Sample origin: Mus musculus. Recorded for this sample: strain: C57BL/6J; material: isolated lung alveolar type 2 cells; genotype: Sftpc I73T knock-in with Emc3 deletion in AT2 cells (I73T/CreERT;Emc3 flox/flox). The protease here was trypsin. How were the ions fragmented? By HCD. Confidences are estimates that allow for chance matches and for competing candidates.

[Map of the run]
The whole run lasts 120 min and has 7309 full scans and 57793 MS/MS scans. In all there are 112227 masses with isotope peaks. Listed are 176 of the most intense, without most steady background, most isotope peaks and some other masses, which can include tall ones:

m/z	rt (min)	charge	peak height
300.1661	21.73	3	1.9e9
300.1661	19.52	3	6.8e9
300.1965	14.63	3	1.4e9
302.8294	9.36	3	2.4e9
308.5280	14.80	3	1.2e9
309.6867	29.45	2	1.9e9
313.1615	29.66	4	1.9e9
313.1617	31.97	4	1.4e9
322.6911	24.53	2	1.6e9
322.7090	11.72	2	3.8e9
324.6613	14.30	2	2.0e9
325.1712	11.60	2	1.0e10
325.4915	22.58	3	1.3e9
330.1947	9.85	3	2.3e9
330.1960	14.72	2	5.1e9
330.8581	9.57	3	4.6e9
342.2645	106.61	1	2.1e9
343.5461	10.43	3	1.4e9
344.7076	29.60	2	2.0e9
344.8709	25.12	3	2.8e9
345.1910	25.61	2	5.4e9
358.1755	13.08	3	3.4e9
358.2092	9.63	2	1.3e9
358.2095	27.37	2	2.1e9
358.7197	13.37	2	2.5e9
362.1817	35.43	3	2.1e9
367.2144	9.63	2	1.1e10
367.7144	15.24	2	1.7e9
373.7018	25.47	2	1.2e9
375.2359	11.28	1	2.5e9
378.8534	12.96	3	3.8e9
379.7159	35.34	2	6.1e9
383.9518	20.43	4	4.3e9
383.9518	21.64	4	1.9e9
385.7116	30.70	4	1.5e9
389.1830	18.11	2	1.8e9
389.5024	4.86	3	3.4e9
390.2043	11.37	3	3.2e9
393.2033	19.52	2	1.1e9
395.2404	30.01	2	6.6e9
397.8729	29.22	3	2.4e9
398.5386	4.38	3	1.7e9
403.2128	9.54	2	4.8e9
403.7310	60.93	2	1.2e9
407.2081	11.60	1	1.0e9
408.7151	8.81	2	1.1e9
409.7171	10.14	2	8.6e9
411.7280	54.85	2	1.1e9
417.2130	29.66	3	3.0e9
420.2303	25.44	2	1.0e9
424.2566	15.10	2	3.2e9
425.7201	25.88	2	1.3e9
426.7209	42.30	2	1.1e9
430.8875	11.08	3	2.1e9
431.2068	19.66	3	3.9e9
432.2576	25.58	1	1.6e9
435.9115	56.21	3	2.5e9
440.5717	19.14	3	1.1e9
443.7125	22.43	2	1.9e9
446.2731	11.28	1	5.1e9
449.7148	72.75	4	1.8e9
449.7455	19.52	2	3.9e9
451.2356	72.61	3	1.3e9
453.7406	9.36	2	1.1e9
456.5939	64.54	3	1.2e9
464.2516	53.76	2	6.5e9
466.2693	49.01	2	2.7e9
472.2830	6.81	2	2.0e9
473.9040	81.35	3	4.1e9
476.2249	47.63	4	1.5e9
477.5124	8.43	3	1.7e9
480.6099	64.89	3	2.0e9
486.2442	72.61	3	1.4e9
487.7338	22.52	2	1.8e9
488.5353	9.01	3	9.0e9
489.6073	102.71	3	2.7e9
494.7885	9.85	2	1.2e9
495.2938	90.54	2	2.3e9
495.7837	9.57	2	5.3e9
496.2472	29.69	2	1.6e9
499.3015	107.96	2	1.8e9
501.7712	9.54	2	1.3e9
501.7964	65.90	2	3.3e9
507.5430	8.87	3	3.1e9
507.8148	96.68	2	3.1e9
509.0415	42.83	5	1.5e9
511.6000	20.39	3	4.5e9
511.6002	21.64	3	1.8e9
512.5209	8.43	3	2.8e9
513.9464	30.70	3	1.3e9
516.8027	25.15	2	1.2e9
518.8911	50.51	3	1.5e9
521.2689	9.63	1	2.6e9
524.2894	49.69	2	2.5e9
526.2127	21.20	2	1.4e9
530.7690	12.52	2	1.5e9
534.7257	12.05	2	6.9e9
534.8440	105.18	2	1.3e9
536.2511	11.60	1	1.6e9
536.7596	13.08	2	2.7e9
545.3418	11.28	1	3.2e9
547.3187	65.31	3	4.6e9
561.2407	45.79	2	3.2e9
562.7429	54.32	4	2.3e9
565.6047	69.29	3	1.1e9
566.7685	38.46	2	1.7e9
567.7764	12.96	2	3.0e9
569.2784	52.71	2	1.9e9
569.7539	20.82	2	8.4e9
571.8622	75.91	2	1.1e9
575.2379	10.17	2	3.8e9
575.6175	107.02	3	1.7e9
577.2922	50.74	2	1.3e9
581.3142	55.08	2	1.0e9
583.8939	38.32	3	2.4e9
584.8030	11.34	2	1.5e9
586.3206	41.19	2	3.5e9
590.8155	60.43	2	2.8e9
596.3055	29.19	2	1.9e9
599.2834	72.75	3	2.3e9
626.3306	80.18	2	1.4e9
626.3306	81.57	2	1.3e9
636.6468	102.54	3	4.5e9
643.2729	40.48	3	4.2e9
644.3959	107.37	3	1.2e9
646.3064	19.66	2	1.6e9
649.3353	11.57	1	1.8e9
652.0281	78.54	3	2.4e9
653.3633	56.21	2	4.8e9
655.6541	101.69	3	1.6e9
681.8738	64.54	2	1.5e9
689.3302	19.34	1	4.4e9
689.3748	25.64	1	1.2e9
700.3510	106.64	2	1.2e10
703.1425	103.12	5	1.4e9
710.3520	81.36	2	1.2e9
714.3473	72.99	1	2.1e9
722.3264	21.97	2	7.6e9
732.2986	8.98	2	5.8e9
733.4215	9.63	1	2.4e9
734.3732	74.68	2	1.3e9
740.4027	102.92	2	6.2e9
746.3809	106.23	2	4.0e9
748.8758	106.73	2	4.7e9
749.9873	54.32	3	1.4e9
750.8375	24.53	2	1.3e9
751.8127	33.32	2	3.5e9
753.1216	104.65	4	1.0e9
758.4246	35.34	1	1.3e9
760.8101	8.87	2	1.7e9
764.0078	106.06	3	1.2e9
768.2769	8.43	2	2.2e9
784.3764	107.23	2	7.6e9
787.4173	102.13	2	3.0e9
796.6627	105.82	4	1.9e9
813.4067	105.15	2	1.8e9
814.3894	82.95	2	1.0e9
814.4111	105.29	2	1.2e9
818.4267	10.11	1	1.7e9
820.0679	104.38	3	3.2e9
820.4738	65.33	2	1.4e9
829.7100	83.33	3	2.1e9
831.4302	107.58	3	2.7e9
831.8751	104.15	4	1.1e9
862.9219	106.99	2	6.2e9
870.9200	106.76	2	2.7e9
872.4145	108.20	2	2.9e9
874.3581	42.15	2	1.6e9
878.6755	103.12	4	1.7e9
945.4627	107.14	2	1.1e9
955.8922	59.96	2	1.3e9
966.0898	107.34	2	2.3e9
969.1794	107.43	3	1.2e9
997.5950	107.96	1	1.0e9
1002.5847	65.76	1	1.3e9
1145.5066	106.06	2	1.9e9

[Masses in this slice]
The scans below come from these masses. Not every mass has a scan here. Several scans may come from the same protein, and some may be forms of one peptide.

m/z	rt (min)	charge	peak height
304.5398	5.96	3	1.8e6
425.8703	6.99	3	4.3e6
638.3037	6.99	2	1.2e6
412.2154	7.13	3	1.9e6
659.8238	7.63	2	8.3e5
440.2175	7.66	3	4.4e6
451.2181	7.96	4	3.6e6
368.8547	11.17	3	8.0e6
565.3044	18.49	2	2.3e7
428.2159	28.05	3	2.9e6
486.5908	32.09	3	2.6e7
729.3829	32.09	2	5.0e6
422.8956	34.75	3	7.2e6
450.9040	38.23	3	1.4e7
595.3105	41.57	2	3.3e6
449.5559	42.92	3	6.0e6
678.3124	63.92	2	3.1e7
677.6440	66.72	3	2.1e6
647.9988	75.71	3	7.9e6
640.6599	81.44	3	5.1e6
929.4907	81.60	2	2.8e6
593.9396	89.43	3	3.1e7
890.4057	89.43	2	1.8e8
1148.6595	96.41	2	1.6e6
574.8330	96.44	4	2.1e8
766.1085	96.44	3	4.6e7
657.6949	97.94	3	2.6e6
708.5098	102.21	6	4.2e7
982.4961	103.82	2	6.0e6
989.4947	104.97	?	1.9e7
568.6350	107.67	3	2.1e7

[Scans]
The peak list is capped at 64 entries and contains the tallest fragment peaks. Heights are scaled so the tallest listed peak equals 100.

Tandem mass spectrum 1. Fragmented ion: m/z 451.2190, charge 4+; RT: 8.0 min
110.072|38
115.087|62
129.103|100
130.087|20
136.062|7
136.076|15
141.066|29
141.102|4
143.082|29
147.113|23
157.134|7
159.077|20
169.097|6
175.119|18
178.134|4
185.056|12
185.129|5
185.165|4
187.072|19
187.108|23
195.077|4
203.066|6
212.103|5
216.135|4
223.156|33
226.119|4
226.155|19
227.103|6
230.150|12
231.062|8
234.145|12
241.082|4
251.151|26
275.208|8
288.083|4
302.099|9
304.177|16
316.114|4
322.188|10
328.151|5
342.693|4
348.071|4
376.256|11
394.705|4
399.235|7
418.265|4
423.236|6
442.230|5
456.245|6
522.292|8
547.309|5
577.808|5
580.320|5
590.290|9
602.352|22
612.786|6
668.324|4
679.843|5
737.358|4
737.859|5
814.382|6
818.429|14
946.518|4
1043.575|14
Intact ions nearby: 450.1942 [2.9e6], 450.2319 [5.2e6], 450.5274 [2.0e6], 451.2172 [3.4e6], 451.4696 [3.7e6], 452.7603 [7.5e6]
Best hit: AAADDGEEPKSEPETKK
Certainty: confident
Protein: DNA repair nuclease/redox regulator APEX1 (Apex1, P28352)
Assignments: 115.087 (a2), 129.103 (y1-18), 130.087 (y1-17), 143.082 (b2), 147.113 (y1), 275.208 (y2), 288.083 (internal DDG), 302.099 (internal ADD), 316.114 (internal GEE), 328.151 (internal PET), 376.256 (y3), 442.230 (internal EPKS), 456.245 (internal PETK), 522.292 (y9^2+), 577.808 (y10-18^2+), 602.352 (y5), 668.324 (internal PKSEPE), 679.843 (y12^2+), 737.358 (y13^2+), 737.859 (y13^2+ isotope), 818.429 (y7), 946.518 (y8), 1043.575 (y9)

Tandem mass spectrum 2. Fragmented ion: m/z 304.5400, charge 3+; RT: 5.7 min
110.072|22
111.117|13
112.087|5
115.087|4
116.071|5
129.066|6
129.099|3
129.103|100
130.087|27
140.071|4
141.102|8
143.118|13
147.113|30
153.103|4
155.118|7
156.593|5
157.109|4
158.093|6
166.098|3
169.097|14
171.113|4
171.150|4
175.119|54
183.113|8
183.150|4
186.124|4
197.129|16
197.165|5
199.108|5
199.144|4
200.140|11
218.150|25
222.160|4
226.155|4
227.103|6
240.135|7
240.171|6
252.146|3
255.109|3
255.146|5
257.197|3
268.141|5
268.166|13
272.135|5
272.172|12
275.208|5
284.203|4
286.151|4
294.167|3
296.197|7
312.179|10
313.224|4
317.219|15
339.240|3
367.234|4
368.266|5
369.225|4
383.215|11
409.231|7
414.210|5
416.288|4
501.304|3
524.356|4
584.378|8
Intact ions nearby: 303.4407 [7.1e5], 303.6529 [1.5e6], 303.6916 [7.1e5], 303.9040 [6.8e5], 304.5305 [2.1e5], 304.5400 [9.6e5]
Best hit: AKKPAVVAK
Certainty: confident
Protein: Elongation factor 1-beta (Eef1b, O70251)
Assignments: 129.103 (y1-18), 130.087 (y1-17), 147.113 (y1), 183.113 (b2-17), 200.140 (b2), 218.150 (y2), 268.166 (internal PAV), 317.219 (y3), 367.234 (internal PAVV), 416.288 (y4), 584.378 (y6)

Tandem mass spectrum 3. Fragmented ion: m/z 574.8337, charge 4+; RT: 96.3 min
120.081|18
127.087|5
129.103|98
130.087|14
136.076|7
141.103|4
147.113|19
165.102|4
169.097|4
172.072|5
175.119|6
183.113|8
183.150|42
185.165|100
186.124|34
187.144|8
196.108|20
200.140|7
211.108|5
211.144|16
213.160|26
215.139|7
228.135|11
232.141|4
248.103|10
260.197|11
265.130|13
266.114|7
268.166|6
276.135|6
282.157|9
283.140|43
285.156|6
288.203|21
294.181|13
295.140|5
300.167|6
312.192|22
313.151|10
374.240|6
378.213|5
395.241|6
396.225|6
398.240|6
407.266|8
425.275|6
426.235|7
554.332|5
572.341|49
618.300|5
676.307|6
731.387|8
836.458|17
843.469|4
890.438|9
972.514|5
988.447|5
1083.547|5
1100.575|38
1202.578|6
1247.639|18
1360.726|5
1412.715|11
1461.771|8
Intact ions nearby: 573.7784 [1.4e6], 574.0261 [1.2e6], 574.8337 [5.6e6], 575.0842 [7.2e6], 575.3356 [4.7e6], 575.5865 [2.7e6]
Best hit: LVINGKPITIFQERDPTNIK
Certainty: confident
Protein: Glyceraldehyde-3-phosphate dehydrogenase (Gapdh, P16858)
Assignments: 120.081 (Imm-F), 129.103 (y1-18), 130.087 (y1-17), 147.113 (y1), 185.165 (a2), 213.160 (b2), 260.197 (y2), 285.156 (internal ING), 294.181 (internal PIT-18), 295.140 (internal PTN-18), 300.167 (internal NGK), 312.192 (internal PIT), 313.151 (internal PTN), 374.240 (y3), 425.275 (internal PITI), 426.235 (internal PTNI), 554.332 (y5-18), 572.341 (y5), 731.387 (y12^2+), 836.458 (y14^2+), 843.469 (y7), 972.514 (y8), 1083.547 (y9-17), 1100.575 (y9), 1247.639 (y10), 1360.726 (y11), 1461.771 (y12)

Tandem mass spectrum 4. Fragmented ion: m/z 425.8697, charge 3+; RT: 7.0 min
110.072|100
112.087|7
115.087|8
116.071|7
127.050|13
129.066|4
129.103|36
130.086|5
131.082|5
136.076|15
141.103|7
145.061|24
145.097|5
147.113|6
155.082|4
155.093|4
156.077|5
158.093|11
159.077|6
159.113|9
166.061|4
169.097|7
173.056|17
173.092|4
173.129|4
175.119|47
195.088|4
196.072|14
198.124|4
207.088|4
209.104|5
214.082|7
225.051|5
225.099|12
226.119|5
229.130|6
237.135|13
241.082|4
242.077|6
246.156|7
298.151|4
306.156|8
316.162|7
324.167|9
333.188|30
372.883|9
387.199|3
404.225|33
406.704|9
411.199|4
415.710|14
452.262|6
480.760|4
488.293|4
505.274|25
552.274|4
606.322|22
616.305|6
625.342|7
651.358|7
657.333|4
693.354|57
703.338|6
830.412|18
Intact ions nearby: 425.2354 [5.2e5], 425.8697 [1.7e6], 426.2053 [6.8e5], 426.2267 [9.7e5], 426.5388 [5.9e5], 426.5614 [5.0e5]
Best hit: DGSSVHSTTASAR
Certainty: confident
Protein: Probable E3 ubiquitin-protein ligase IRF2BPL (Irf2bpl, Q8K3X4)
Assignments: 110.072 (Imm-H), 112.087 (Imm-R-17), 131.082 (internal AS-28), 145.061 (a2), 145.097 (internal TA-28), 155.082 (internal TA-18), 158.093 (y1-17), 159.077 (internal AS), 173.056 (b2), 173.092 (internal TA), 175.119 (y1), 207.088 (internal HS-18), 225.099 (internal HS), 229.130 (y2-17), 237.135 (internal VH), 242.077 (b3-18), 246.156 (y2), 306.156 (internal SVH-18), 316.162 (y3-17), 324.167 (internal SVH), 333.188 (y3), 387.199 (y4-17), 404.225 (y4), 406.704 (y8-18^2+), 411.199 (internal SSVH), 415.710 (y8^2+), 505.274 (y5), 552.274 (y11^2+), 606.322 (y6), 693.354 (y7), 830.412 (y8)

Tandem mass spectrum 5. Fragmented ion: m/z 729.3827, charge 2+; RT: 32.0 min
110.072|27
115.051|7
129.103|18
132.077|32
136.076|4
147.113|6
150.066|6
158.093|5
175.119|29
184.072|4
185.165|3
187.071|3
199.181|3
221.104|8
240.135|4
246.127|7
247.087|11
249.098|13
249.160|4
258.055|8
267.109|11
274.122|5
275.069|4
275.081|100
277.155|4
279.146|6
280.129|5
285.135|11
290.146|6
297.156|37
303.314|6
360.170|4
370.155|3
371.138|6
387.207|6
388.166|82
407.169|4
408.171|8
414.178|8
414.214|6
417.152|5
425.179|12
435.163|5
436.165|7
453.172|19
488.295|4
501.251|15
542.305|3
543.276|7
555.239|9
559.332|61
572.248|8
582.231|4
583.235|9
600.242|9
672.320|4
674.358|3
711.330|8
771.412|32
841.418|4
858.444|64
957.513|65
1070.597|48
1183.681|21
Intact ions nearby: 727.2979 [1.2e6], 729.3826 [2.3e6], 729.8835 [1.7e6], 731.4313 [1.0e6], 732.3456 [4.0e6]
Best hit: NC[+57.0215]IIVSPDAGGAKR
Certainty: confident
Protein: Ribose-phosphate pyrophosphokinase 2 (Prps2, Q9CS42)
Assignments: 115.051 (internal GG), 158.093 (y1-17), 175.119 (y1), 187.071 (internal DA), 246.127 (internal C[+57.0215]I-28), 247.087 (a2), 258.055 (b2-17), 274.122 (internal C[+57.0215]I), 275.081 (b2), 360.170 (a3), 370.155 (b3-18), 371.138 (b3-17), 387.207 (internal C[+57.0215]II), 388.166 (b3), 488.295 (y5), 501.251 (b4), 542.305 (y6-17), 559.332 (y6), 674.358 (y7), 771.412 (y8), 841.418 (y9-17), 858.444 (y9), 957.513 (y10), 1070.597 (y11), 1183.681 (y12)

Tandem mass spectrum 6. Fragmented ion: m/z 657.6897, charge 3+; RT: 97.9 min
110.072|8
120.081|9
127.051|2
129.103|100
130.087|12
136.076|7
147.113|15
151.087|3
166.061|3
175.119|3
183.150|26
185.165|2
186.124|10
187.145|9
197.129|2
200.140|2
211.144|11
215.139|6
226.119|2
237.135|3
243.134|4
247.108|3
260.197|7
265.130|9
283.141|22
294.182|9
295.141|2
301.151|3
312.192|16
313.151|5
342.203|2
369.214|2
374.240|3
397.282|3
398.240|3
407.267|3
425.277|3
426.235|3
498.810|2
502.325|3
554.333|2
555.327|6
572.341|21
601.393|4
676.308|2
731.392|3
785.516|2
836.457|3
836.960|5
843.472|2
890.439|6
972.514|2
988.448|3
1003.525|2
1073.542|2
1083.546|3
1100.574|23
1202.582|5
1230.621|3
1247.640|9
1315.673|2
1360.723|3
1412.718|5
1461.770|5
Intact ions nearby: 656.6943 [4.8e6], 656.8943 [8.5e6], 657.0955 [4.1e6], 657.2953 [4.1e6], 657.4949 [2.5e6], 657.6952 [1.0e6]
Against scan 3, this peptide measures about 325.26 Da lighter. Recurring here: that scan's y7, y8, y9, y10, y11, y12, y12^2+ and y14^2+.
Best hit: NGKPITIFQERDPTNIK
Certainty: fairly confident
Protein: Glyceraldehyde-3-phosphate dehydrogenase (Gapdh, P16858)
Assignments: 120.081 (Imm-F), 129.103 (y1-18), 130.087 (y1-17), 147.113 (y1), 260.197 (y2), 283.141 (b3-17), 294.182 (internal PIT-18), 295.141 (internal PTN-18), 312.192 (internal PIT), 313.151 (internal PTN), 374.240 (y3), 425.277 (internal PITI), 426.235 (internal PTNI), 554.333 (y5-18), 572.341 (y5), 731.392 (y12^2+), 836.457 (y14^2+), 836.960 (y14^2+ isotope), 843.472 (y7), 972.514 (y8), 1083.546 (y9-17), 1100.574 (y9), 1230.621 (y10-17), 1247.640 (y10), 1360.723 (y11), 1461.770 (y12)

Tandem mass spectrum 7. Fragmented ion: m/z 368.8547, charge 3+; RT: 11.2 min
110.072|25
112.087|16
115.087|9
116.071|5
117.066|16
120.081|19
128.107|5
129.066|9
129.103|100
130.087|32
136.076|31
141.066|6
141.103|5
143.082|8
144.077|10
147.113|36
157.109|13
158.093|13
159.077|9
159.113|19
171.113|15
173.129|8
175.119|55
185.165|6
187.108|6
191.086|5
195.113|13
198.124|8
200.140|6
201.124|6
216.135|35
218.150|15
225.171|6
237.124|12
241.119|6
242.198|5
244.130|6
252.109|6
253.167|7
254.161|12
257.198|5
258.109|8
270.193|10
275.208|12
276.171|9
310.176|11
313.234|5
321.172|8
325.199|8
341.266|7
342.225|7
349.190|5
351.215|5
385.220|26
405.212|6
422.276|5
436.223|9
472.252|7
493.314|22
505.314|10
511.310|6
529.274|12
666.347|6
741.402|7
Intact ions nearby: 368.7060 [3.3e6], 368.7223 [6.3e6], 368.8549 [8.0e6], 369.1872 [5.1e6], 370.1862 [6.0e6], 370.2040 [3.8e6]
Best hit: RLDSGS[-18.0106]ASMAK
Certainty: leaning
Other candidates: RLDSGSAS[-18.0106]MAK (doubtful)
Protein: Long-chain specific acyl-CoA dehydrogenase, mitochondrial (Acadl, P51174)
Assignments (best match): 112.087 (Imm-R-17), 129.103 (y1-18), 130.087 (y1-17), 147.113 (y1), 200.140 (y2-18), 201.124 (y2-17), 218.150 (y2), 242.198 (a2), 253.167 (b2-17), 270.193 (b2), 349.190 (y3), 385.220 (b3), 436.223 (y4), 472.252 (b4), 529.274 (b5)

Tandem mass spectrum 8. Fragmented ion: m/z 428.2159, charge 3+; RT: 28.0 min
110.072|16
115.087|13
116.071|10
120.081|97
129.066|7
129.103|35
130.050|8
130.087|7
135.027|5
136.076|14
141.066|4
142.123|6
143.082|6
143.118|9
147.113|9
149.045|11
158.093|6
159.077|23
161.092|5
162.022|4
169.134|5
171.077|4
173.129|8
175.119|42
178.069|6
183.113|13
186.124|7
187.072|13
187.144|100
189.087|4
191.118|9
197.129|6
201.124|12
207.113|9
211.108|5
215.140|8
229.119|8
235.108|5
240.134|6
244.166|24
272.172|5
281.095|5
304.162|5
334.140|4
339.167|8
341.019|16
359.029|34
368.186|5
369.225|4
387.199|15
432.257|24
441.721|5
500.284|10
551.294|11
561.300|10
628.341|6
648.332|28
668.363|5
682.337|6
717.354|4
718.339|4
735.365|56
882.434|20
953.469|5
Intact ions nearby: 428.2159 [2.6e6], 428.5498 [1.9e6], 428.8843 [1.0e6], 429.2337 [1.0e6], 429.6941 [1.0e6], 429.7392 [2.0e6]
Best hit: TLDAFSSEKER
Certainty: confident
Protein: Serine/threonine-protein phosphatase CPPED1 (Cpped1, Q8BFS6)
Assignments: 120.081 (Imm-F), 158.093 (y1-17), 159.077 (internal DA-28), 175.119 (y1), 187.072 (internal DA), 187.144 (a2), 197.129 (b2-18), 201.124 (internal LD-28), 207.113 (internal FS-28), 215.140 (b2), 229.119 (internal LD), 235.108 (internal FS), 304.162 (y2), 334.140 (internal DAF), 368.186 (y6^2+), 432.257 (y3), 441.721 (y7^2+), 561.300 (y4), 648.332 (y5), 717.354 (y6-18), 718.339 (y6-17), 735.365 (y6), 882.434 (y7), 953.469 (y8)

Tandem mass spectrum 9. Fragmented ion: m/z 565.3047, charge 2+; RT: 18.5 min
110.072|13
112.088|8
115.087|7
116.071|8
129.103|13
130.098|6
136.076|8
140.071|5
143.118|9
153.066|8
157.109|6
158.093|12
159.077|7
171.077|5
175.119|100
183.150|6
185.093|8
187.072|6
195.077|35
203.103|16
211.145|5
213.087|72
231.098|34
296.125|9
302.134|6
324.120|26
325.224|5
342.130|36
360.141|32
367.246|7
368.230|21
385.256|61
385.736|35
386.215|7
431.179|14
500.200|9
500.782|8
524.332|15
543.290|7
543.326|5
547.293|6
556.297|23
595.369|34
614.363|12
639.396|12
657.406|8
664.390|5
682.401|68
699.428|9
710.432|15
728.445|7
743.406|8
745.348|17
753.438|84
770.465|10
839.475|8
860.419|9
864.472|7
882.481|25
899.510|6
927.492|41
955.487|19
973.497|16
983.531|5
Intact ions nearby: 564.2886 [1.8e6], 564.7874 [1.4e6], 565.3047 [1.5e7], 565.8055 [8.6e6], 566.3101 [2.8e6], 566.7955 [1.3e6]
Best hit: [+42.0106]-STEASARPLR
Certainty: confident
Protein: Dynactin subunit 1 (Dctn1, O08788)
Assignments: 112.088 (Imm-R-17), 157.109 (y1-18), 158.093 (y1-17), 159.077 (internal AS), 175.119 (y1), 183.150 (internal PL-28), 203.103 (a2), 211.145 (internal PL), 213.087 (b2-18), 231.098 (b2), 302.134 (internal TEA), 342.130 (b3-18), 360.141 (b3), 367.246 (y3-18), 368.230 (y3-17), 385.256 (y3), 385.736 (y7^2+), 386.215 (internal ASAR), 431.179 (b4), 500.200 (b5-18), 500.782 (y9^2+), 524.332 (y4-17), 556.297 (prec-18^2+), 595.369 (y5-17), 682.401 (y6-17), 699.428 (y6), 745.348 (b7), 753.438 (y7-17), 770.465 (y7), 882.481 (y8-17), 899.510 (y8), 927.492 (a9), 955.487 (b9), 983.531 (y9-17)

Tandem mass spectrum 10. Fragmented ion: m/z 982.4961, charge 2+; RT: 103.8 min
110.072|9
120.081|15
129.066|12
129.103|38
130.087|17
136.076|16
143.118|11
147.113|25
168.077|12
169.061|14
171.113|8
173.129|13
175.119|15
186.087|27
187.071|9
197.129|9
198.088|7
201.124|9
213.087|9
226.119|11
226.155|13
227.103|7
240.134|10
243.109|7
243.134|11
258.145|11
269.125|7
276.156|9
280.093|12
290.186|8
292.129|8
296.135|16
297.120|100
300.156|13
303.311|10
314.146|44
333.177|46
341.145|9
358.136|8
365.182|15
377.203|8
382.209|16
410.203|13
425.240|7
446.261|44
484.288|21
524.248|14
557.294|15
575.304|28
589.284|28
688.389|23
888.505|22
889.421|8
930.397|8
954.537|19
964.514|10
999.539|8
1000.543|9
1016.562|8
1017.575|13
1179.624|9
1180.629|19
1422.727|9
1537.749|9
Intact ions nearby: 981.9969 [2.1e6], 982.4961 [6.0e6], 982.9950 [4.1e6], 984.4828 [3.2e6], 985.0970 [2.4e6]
Best hit: QGQIDDQYQSLLELGEK
Certainty: fairly confident
Protein: a variant or close relative of Spectrin alpha chain, non-erythrocytic 1 (Sptan1, P16546)
Assignments: 129.103 (y1-18), 130.087 (y1-17), 136.076 (Imm-Y), 143.118 (internal LG-28), 147.113 (y1), 168.077 (b2-18), 169.061 (b2-17), 171.113 (internal LG), 173.129 (internal SL-28), 186.087 (b2), 187.071 (internal GE), 201.124 (internal SL), 243.134 (internal LE), 258.145 (y2-18), 276.156 (y2), 292.129 (internal QY), 296.135 (b3-18), 297.120 (b3-17), 300.156 (internal ELG), 314.146 (b3), 333.177 (y3), 410.203 (b4-17), 446.261 (y4), 524.248 (b5-18), 557.294 (y5-18), 575.304 (y5), 688.389 (y6), 888.505 (y8), 930.397 (b8-18), 999.539 (y9-17), 1000.543 (y9-17 isotope), 1016.562 (y9), 1179.624 (y10), 1537.749 (y13)

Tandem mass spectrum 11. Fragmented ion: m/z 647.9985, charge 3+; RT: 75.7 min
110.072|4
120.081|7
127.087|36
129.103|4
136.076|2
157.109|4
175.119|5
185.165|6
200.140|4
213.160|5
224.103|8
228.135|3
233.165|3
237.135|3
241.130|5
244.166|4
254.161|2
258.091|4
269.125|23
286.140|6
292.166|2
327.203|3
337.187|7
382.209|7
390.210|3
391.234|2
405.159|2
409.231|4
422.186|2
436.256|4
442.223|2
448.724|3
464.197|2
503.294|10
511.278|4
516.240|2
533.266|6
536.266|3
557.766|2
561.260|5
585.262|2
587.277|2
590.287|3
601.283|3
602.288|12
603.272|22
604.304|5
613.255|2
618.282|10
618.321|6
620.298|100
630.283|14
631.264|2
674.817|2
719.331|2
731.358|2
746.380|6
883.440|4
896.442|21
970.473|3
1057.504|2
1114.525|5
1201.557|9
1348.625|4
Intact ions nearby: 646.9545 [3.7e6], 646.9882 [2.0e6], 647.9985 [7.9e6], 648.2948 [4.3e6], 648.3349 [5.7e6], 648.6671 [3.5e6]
Best hit: [+57.0215]-PNIVLFSGSSHQDLSQR
Certainty: leaning
Protein: Ribose-phosphate pyrophosphokinase 2 (Prps2, Q9CS42), if the peptide is right
Assignments: 110.072 (Imm-H), 120.081 (Imm-F), 127.087 (a1), 157.109 (y1-18), 175.119 (y1), 241.130 (a2), 269.125 (b2), 327.203 (internal NIV), 382.209 (b3), 390.210 (y3), 442.223 (y7^2+), 503.294 (y4), 557.766 (y10^2+), 601.283 (y11^2+), 618.321 (y5), 674.817 (y12^2+), 731.358 (y13^2+), 746.380 (y6), 883.440 (y7), 970.473 (y8), 1057.504 (y9), 1114.525 (y10), 1201.557 (y11), 1348.625 (y12)

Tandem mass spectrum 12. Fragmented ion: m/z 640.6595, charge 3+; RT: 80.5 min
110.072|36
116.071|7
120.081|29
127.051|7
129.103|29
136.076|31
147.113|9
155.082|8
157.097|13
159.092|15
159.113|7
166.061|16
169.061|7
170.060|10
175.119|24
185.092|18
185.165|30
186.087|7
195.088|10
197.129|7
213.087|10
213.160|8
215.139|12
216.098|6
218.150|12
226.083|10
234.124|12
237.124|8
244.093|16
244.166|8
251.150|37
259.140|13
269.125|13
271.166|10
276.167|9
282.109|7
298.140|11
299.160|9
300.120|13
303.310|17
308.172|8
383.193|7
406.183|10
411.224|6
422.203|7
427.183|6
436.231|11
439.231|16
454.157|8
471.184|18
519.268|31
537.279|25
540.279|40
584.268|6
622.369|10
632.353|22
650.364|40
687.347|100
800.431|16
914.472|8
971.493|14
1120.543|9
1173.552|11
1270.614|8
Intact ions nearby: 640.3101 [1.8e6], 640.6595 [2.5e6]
Best hit: IHGQTIPSDGNIFTYTR
Certainty: confident
Protein: Aldehyde dehydrogenase, cytosolic 1 (Aldh1a7, O35945)
Assignments: 110.072 (Imm-H), 120.081 (Imm-F), 136.076 (Imm-Y), 157.097 (internal PS-28), 175.119 (y1), 185.092 (internal PS), 186.087 (internal GQ), 195.088 (internal HG), 197.129 (internal TI-18), 215.139 (internal TI), 251.150 (b2), 259.140 (y2-17), 276.167 (y2), 282.109 (internal PSD-18), 300.120 (internal PSD), 308.172 (b3), 422.203 (y3-17), 436.231 (b4), 439.231 (y3), 471.184 (internal PSDGN), 519.268 (b5-18), 537.279 (b5), 540.279 (y4), 584.268 (internal PSDGNI), 622.369 (a6), 632.353 (b6-18), 650.364 (b6), 687.347 (y5), 800.431 (y6), 914.472 (y7), 971.493 (y8), 1120.543 (b11), 1173.552 (y10), 1270.614 (y11)

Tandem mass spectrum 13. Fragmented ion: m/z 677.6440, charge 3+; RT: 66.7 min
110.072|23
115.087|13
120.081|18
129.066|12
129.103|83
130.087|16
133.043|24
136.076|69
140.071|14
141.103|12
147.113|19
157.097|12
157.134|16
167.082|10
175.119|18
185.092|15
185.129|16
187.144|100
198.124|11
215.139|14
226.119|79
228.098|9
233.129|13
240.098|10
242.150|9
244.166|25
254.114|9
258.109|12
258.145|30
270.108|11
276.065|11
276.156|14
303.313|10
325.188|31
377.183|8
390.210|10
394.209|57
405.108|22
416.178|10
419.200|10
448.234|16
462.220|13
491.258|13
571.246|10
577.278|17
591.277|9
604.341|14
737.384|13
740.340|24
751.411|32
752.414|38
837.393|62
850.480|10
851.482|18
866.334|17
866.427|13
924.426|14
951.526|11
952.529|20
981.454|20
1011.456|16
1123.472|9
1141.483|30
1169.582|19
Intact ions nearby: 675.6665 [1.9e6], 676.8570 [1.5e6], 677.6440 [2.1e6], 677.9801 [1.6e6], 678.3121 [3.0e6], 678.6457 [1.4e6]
Best hit: ASEQIYGSPSSSPYEC[+57.0215]LR
Certainty: fairly confident
Protein: Dynactin subunit 1 (Dctn1, O08788)
Assignments: 133.043 (Imm-C(cam)), 136.076 (Imm-Y), 175.119 (y1), 270.108 (b3-18), 416.178 (b4), 419.200 (y6^2+), 448.234 (y3), 577.278 (y4), 740.340 (y5), 837.393 (y6), 924.426 (y7), 1011.456 (y8)
Likely interfering peptide: LAGC[+57.0215]TVFITGASR (2+, m/z 676.86): 185.129 (b2), 242.150 (b3), 390.210 (y4), 491.258 (y5), 604.341 (y6), 751.411 (y7), 850.480 (y8), 951.526 (y9)

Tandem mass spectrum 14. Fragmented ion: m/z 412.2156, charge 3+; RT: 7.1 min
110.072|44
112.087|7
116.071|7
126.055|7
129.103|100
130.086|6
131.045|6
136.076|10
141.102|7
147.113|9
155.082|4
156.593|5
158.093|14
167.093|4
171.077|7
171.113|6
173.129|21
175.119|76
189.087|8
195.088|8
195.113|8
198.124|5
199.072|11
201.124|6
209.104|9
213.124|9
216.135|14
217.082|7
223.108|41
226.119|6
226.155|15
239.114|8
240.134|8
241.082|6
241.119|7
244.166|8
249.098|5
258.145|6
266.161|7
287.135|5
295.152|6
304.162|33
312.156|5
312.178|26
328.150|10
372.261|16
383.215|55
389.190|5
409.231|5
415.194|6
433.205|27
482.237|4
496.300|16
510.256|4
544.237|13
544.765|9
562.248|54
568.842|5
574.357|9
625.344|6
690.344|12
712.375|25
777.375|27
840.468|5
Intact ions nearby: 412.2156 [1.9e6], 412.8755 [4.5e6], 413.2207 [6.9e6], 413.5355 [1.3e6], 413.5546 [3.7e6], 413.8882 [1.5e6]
Best hit: KESLSKEEER
Certainty: confident
Protein: Iron-sulfur clusters transporter ABCB7, mitochondrial (Abcb7, Q61102)
Assignments: 112.087 (Imm-R-17), 158.093 (y1-17), 175.119 (y1), 240.134 (b2-18), 241.119 (b2-17), 258.145 (b2), 287.135 (y2-17), 304.162 (y2), 328.150 (b3-17), 389.190 (y6^2+), 415.194 (y3-18), 433.205 (y3), 544.237 (y4-18), 544.765 (y9-18^2+), 562.248 (y4), 690.344 (y5), 777.375 (y6)

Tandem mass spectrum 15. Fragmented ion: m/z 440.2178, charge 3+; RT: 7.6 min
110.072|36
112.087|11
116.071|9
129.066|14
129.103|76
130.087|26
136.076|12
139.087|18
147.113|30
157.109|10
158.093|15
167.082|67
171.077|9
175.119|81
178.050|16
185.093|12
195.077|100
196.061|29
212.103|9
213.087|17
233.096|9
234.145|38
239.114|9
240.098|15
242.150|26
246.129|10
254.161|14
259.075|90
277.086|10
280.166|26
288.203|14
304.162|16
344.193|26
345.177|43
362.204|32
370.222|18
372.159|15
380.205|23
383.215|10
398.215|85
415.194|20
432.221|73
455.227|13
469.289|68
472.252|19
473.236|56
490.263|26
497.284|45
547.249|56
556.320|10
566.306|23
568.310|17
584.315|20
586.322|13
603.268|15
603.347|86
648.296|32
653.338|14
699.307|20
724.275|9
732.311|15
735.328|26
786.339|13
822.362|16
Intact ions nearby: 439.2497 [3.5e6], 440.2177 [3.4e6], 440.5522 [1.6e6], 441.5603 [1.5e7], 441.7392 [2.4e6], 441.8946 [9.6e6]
Best hit: RPGSVSSTDQER
Certainty: confident
Protein: Probable E3 ubiquitin-protein ligase IRF2BPL (Irf2bpl, Q8K3X4)
Assignments: 112.087 (Imm-R-17), 157.109 (y1-18), 158.093 (y1-17), 175.119 (y1), 254.161 (b2), 304.162 (y2), 370.222 (a4), 380.205 (b4-18), 398.215 (b4), 415.194 (y3-17), 432.221 (y3), 469.289 (a5), 497.284 (b5), 547.249 (y4), 556.320 (a6), 566.306 (b6-18), 584.315 (b6), 648.296 (y5), 653.338 (b7-18), 735.328 (y6), 822.362 (y7)

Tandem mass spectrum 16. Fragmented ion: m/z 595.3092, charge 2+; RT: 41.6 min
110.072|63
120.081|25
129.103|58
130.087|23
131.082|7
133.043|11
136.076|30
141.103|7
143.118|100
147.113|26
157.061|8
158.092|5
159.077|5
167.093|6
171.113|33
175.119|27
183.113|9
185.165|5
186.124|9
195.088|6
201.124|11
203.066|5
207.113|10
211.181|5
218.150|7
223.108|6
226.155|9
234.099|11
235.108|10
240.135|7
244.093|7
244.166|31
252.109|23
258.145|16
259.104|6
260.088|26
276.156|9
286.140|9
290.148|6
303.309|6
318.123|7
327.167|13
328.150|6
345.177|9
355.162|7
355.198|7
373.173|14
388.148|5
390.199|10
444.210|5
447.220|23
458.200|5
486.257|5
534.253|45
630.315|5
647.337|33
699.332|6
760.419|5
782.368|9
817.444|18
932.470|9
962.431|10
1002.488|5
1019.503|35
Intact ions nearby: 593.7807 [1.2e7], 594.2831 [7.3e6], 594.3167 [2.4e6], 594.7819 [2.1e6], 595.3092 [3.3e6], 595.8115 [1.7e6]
Best hit: AVSDGLLSGNEK
Certainty: confident
Protein: Keratin, type I cytoskeletal 19 (Krt19, P19001) (or a close relative)
Assignments: 129.103 (y1-18), 130.087 (y1-17), 143.118 (a2), 147.113 (y1), 171.113 (b2), 183.113 (internal LS-18), 201.124 (internal LS), 203.066 (internal SD), 240.135 (b3-18), 244.093 (internal NE), 258.145 (b3), 259.104 (internal SGN), 260.088 (internal SDG), 276.156 (y2), 286.140 (internal DGL), 345.177 (a4), 355.162 (b4-18), 373.173 (b4), 388.148 (internal SGNE), 390.199 (y3), 447.220 (y4), 534.253 (y5), 630.315 (y6-17), 647.337 (y6), 760.419 (y7), 817.444 (y8), 932.470 (y9), 1019.503 (y10)

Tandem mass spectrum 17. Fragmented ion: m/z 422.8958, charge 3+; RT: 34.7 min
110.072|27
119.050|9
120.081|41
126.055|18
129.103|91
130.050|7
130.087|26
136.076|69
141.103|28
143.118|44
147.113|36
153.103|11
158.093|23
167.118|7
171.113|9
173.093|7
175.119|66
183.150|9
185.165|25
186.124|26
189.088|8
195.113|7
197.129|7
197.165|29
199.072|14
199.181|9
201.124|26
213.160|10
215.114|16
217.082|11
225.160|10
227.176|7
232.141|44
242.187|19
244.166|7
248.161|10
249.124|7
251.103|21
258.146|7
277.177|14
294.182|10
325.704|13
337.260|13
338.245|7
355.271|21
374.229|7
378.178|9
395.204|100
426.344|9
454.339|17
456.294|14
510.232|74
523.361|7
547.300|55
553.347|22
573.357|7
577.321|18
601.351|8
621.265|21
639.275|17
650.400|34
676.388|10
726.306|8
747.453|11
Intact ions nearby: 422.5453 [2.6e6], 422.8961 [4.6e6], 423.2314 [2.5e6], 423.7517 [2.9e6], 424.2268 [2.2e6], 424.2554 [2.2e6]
Best hit: KLLVSSEDYGR
Certainty: confident
Protein: Spectrin alpha chain, non-erythrocytic 1 (Sptan1, P16546)
Assignments: 136.076 (Imm-Y), 158.093 (y1-17), 175.119 (y1), 215.114 (y2-17), 225.160 (b2-17), 232.141 (y2), 242.187 (b2), 337.260 (b3-18), 338.245 (b3-17), 355.271 (b3), 378.178 (y3-17), 395.204 (y3), 426.344 (a4), 454.339 (b4), 510.232 (y4), 523.361 (b5-18), 621.265 (y5-18), 639.275 (y5), 726.306 (y6)

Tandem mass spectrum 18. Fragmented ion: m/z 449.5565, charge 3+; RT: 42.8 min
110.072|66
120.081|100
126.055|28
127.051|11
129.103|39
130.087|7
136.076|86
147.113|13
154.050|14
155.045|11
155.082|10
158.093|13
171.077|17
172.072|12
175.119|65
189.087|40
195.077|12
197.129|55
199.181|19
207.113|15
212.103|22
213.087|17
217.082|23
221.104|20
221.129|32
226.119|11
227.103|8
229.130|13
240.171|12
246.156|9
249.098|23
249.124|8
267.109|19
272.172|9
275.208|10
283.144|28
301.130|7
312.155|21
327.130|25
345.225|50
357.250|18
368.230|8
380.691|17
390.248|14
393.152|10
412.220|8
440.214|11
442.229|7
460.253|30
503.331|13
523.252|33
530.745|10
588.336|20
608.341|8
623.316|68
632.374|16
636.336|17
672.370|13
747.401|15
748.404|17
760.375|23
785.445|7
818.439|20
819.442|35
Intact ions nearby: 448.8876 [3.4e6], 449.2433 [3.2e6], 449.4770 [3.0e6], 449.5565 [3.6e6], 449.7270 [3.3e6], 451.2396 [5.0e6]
Best hit: TFLGPC[+57.0215]DPNVAR
Certainty: fairly confident
Protein: Thioredoxin domain-containing protein 6 (Nme9, A0A1L1SUL6)
Assignments: 120.081 (Imm-F), 158.093 (y1-17), 175.119 (y1), 221.129 (a2), 229.130 (y2-17), 246.156 (y2), 249.124 (b2), 327.130 (internal DPN), 345.225 (y3)

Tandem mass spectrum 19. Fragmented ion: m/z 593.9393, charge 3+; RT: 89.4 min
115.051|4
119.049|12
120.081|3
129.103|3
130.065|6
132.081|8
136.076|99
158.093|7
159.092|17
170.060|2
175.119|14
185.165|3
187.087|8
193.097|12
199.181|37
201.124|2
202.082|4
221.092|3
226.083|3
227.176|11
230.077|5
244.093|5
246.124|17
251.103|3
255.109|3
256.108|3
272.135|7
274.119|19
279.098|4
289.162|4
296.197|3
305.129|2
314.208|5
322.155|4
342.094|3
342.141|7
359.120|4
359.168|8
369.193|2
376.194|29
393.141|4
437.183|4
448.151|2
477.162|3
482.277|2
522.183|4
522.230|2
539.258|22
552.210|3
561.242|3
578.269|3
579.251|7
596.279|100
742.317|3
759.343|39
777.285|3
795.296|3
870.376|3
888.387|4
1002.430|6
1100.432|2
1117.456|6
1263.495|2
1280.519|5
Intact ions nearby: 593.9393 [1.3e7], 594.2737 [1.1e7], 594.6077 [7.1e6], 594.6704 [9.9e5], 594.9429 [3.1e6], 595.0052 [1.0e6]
Best hit: LISWYDNEYGYSNR
Certainty: confident
Protein: Glyceraldehyde-3-phosphate dehydrogenase (Gapdh, P16858)
Assignments: 136.076 (Imm-Y), 158.093 (y1-17), 159.092 (Imm-W), 175.119 (y1), 193.097 (internal YG-28), 199.181 (a2), 201.124 (internal IS), 202.082 (internal SN), 221.092 (internal YG), 226.083 (internal NE-18), 227.176 (b2), 230.077 (internal DN), 244.093 (internal NE), 246.124 (internal SW-28), 251.103 (internal YS), 256.108 (internal SW-18), 272.135 (y2-17), 274.119 (internal SW), 279.098 (internal YD), 289.162 (y2), 296.197 (b3-18), 314.208 (b3), 359.120 (internal DNE), 359.168 (y3-17), 376.194 (y3), 393.141 (internal YDN), 437.183 (internal SWY), 482.277 (b4-18), 522.183 (internal YDNE), 522.230 (y4-17), 539.258 (y4), 552.210 (internal SWYD), 578.269 (y5-18), 579.251 (y5-17), 596.279 (y5), 742.317 (y6-17), 759.343 (y6), 870.376 (y7-18), 888.387 (y7), 1002.430 (y8), 1100.432 (y9-17), 1117.456 (y9), 1263.495 (y10-17), 1280.519 (y10)

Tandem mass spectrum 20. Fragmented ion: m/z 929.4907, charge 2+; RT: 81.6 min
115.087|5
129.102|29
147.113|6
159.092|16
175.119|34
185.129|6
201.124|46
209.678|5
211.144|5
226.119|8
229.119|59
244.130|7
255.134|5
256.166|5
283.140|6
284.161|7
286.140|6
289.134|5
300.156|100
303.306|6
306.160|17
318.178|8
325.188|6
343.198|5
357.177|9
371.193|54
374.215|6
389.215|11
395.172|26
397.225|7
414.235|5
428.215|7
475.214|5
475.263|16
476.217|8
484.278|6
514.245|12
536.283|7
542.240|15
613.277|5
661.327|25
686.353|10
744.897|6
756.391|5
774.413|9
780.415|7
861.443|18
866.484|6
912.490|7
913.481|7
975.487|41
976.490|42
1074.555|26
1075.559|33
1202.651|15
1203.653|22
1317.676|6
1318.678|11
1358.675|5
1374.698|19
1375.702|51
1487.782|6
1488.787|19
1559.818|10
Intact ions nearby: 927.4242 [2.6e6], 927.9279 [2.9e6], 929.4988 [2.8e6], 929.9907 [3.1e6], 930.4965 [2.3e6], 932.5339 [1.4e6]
Best hit: DLAALGDKVNSLGETAQR
Certainty: confident
Protein: Spectrin alpha chain, non-erythrocytic 1 (Sptan1, P16546)
Assignments: 175.119 (y1), 185.129 (internal LA), 201.124 (a2), 229.119 (b2), 244.130 (internal DK), 256.166 (internal LAA), 286.140 (internal LGD), 300.156 (b3), 343.198 (a4), 357.177 (internal ALGD), 371.193 (b4), 374.215 (y3), 414.235 (internal LGDK), 475.263 (y4), 484.278 (b5), 661.327 (y6), 774.413 (y7), 861.443 (y8), 975.487 (y9), 976.490 (y9 isotope), 1074.555 (y10), 1075.559 (y10 isotope), 1202.651 (y11), 1203.653 (y11 isotope), 1317.676 (y12), 1374.698 (y13), 1487.782 (y14)

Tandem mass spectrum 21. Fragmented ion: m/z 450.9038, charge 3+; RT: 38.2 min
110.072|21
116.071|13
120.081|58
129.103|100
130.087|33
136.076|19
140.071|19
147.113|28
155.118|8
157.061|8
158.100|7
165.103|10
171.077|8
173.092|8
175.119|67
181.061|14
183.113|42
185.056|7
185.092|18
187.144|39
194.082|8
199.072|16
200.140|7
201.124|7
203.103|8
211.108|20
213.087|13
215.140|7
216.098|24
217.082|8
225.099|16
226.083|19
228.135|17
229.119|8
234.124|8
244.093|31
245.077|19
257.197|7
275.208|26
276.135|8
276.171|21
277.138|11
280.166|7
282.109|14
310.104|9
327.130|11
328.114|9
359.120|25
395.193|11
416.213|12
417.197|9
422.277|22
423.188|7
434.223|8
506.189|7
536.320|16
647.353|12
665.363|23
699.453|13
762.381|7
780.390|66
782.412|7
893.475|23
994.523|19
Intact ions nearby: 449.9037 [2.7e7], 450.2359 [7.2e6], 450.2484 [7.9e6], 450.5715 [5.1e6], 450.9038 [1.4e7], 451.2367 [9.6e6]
Best hit: LNETLDENFKK
Certainty: confident
Protein: BAR/IMD domain-containing adapter protein 2-like 1 (Baiap2l1, Q9DBJ3)
Assignments: 120.081 (Imm-F), 129.103 (y1-18), 130.087 (y1-17), 147.113 (y1), 200.140 (a2), 211.108 (b2-17), 228.135 (b2), 257.197 (y2-18), 275.208 (y2), 359.120 (internal DEN), 422.277 (y3), 506.189 (internal DENF), 536.320 (y4), 647.353 (y5-18), 665.363 (y5), 762.381 (y6-18), 780.390 (y6), 893.475 (y7), 994.523 (y8)

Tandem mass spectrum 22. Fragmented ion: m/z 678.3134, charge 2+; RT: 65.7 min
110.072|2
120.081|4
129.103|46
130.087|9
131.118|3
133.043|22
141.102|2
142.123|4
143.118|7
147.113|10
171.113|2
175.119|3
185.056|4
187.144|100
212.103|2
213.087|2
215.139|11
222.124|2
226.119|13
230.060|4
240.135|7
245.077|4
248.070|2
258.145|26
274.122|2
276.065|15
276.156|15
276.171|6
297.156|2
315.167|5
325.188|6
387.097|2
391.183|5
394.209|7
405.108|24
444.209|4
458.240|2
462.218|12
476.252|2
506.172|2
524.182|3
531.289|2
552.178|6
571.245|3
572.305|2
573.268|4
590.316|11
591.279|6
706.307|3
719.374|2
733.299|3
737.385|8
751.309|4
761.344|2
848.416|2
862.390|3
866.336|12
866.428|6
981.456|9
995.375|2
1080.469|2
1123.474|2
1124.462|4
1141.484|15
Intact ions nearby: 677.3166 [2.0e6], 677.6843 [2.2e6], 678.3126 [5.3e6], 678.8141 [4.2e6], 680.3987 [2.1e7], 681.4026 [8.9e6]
Best hit: none found

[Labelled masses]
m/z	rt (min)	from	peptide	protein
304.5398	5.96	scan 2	AKKPAVVAK	Eef1b
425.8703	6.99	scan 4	DGSSVHSTTASAR	Irf2bpl
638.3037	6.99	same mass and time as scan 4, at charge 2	DGSSVHSTTASAR	Irf2bpl
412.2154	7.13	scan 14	KESLSKEEER	Abcb7
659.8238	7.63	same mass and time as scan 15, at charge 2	RPGSVSSTDQER	Irf2bpl
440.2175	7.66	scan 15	RPGSVSSTDQER	Irf2bpl
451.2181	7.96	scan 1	AAADDGEEPKSEPETKK	Apex1
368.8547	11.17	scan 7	RLDSGS[-18.0106]ASMAK (site uncertain)	Acadl
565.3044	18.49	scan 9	[+42.0106]-STEASARPLR	Dctn1
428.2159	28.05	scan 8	TLDAFSSEKER	Cpped1
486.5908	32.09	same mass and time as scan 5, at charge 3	NC[+57.0215]IIVSPDAGGAKR	Prps2
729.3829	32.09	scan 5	NC[+57.0215]IIVSPDAGGAKR	Prps2
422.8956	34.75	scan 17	KLLVSSEDYGR	Sptan1
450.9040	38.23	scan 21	LNETLDENFKK	Baiap2l1
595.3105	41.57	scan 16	AVSDGLLSGNEK	Krt19 (or a close relative)
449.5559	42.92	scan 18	TFLGPC[+57.0215]DPNVAR	Nme9
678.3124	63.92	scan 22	unlabelled	-
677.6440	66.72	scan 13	ASEQIYGSPSSSPYEC[+57.0215]LR	Dctn1
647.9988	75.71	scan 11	[+57.0215]-PNIVLFSGSSHQDLSQR (uncertain)	Prps2, if the peptide is right
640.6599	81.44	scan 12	IHGQTIPSDGNIFTYTR	Aldh1a7
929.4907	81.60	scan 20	DLAALGDKVNSLGETAQR	Sptan1
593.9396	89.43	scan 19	LISWYDNEYGYSNR	Gapdh
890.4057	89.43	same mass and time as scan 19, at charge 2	LISWYDNEYGYSNR	Gapdh
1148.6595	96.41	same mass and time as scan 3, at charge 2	LVINGKPITIFQERDPTNIK	Gapdh
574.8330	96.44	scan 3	LVINGKPITIFQERDPTNIK	Gapdh
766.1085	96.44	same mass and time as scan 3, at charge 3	LVINGKPITIFQERDPTNIK	Gapdh
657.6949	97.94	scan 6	NGKPITIFQERDPTNIK	Gapdh
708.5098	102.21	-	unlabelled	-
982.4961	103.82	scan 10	QGQIDDQYQSLLELGEK	a variant or close relative of Sptan1
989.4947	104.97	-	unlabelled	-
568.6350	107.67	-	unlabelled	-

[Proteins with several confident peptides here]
- Scans 3, 6 and 19: 3 peptides of Glyceraldehyde-3-phosphate dehydrogenase (Gapdh, P16858). These scans cover residues 65-84 and 308-321 of its 333 residues.
- Scans 4 and 15: 2 peptides of Probable E3 ubiquitin-protein ligase IRF2BPL (Irf2bpl, Q8K3X4). These scans cover residues 310-321 and 621-633 of its 775 residues.
- Scans 9 and 13: 2 peptides of Dynactin subunit 1 (Dctn1, O08788). These scans cover residues 19-28 and 873-890 of its 1281 residues.
- Scans 10, 17 and 20: 3 peptides of Spectrin alpha chain, non-erythrocytic 1 (Sptan1, P16546) or of its close relatives.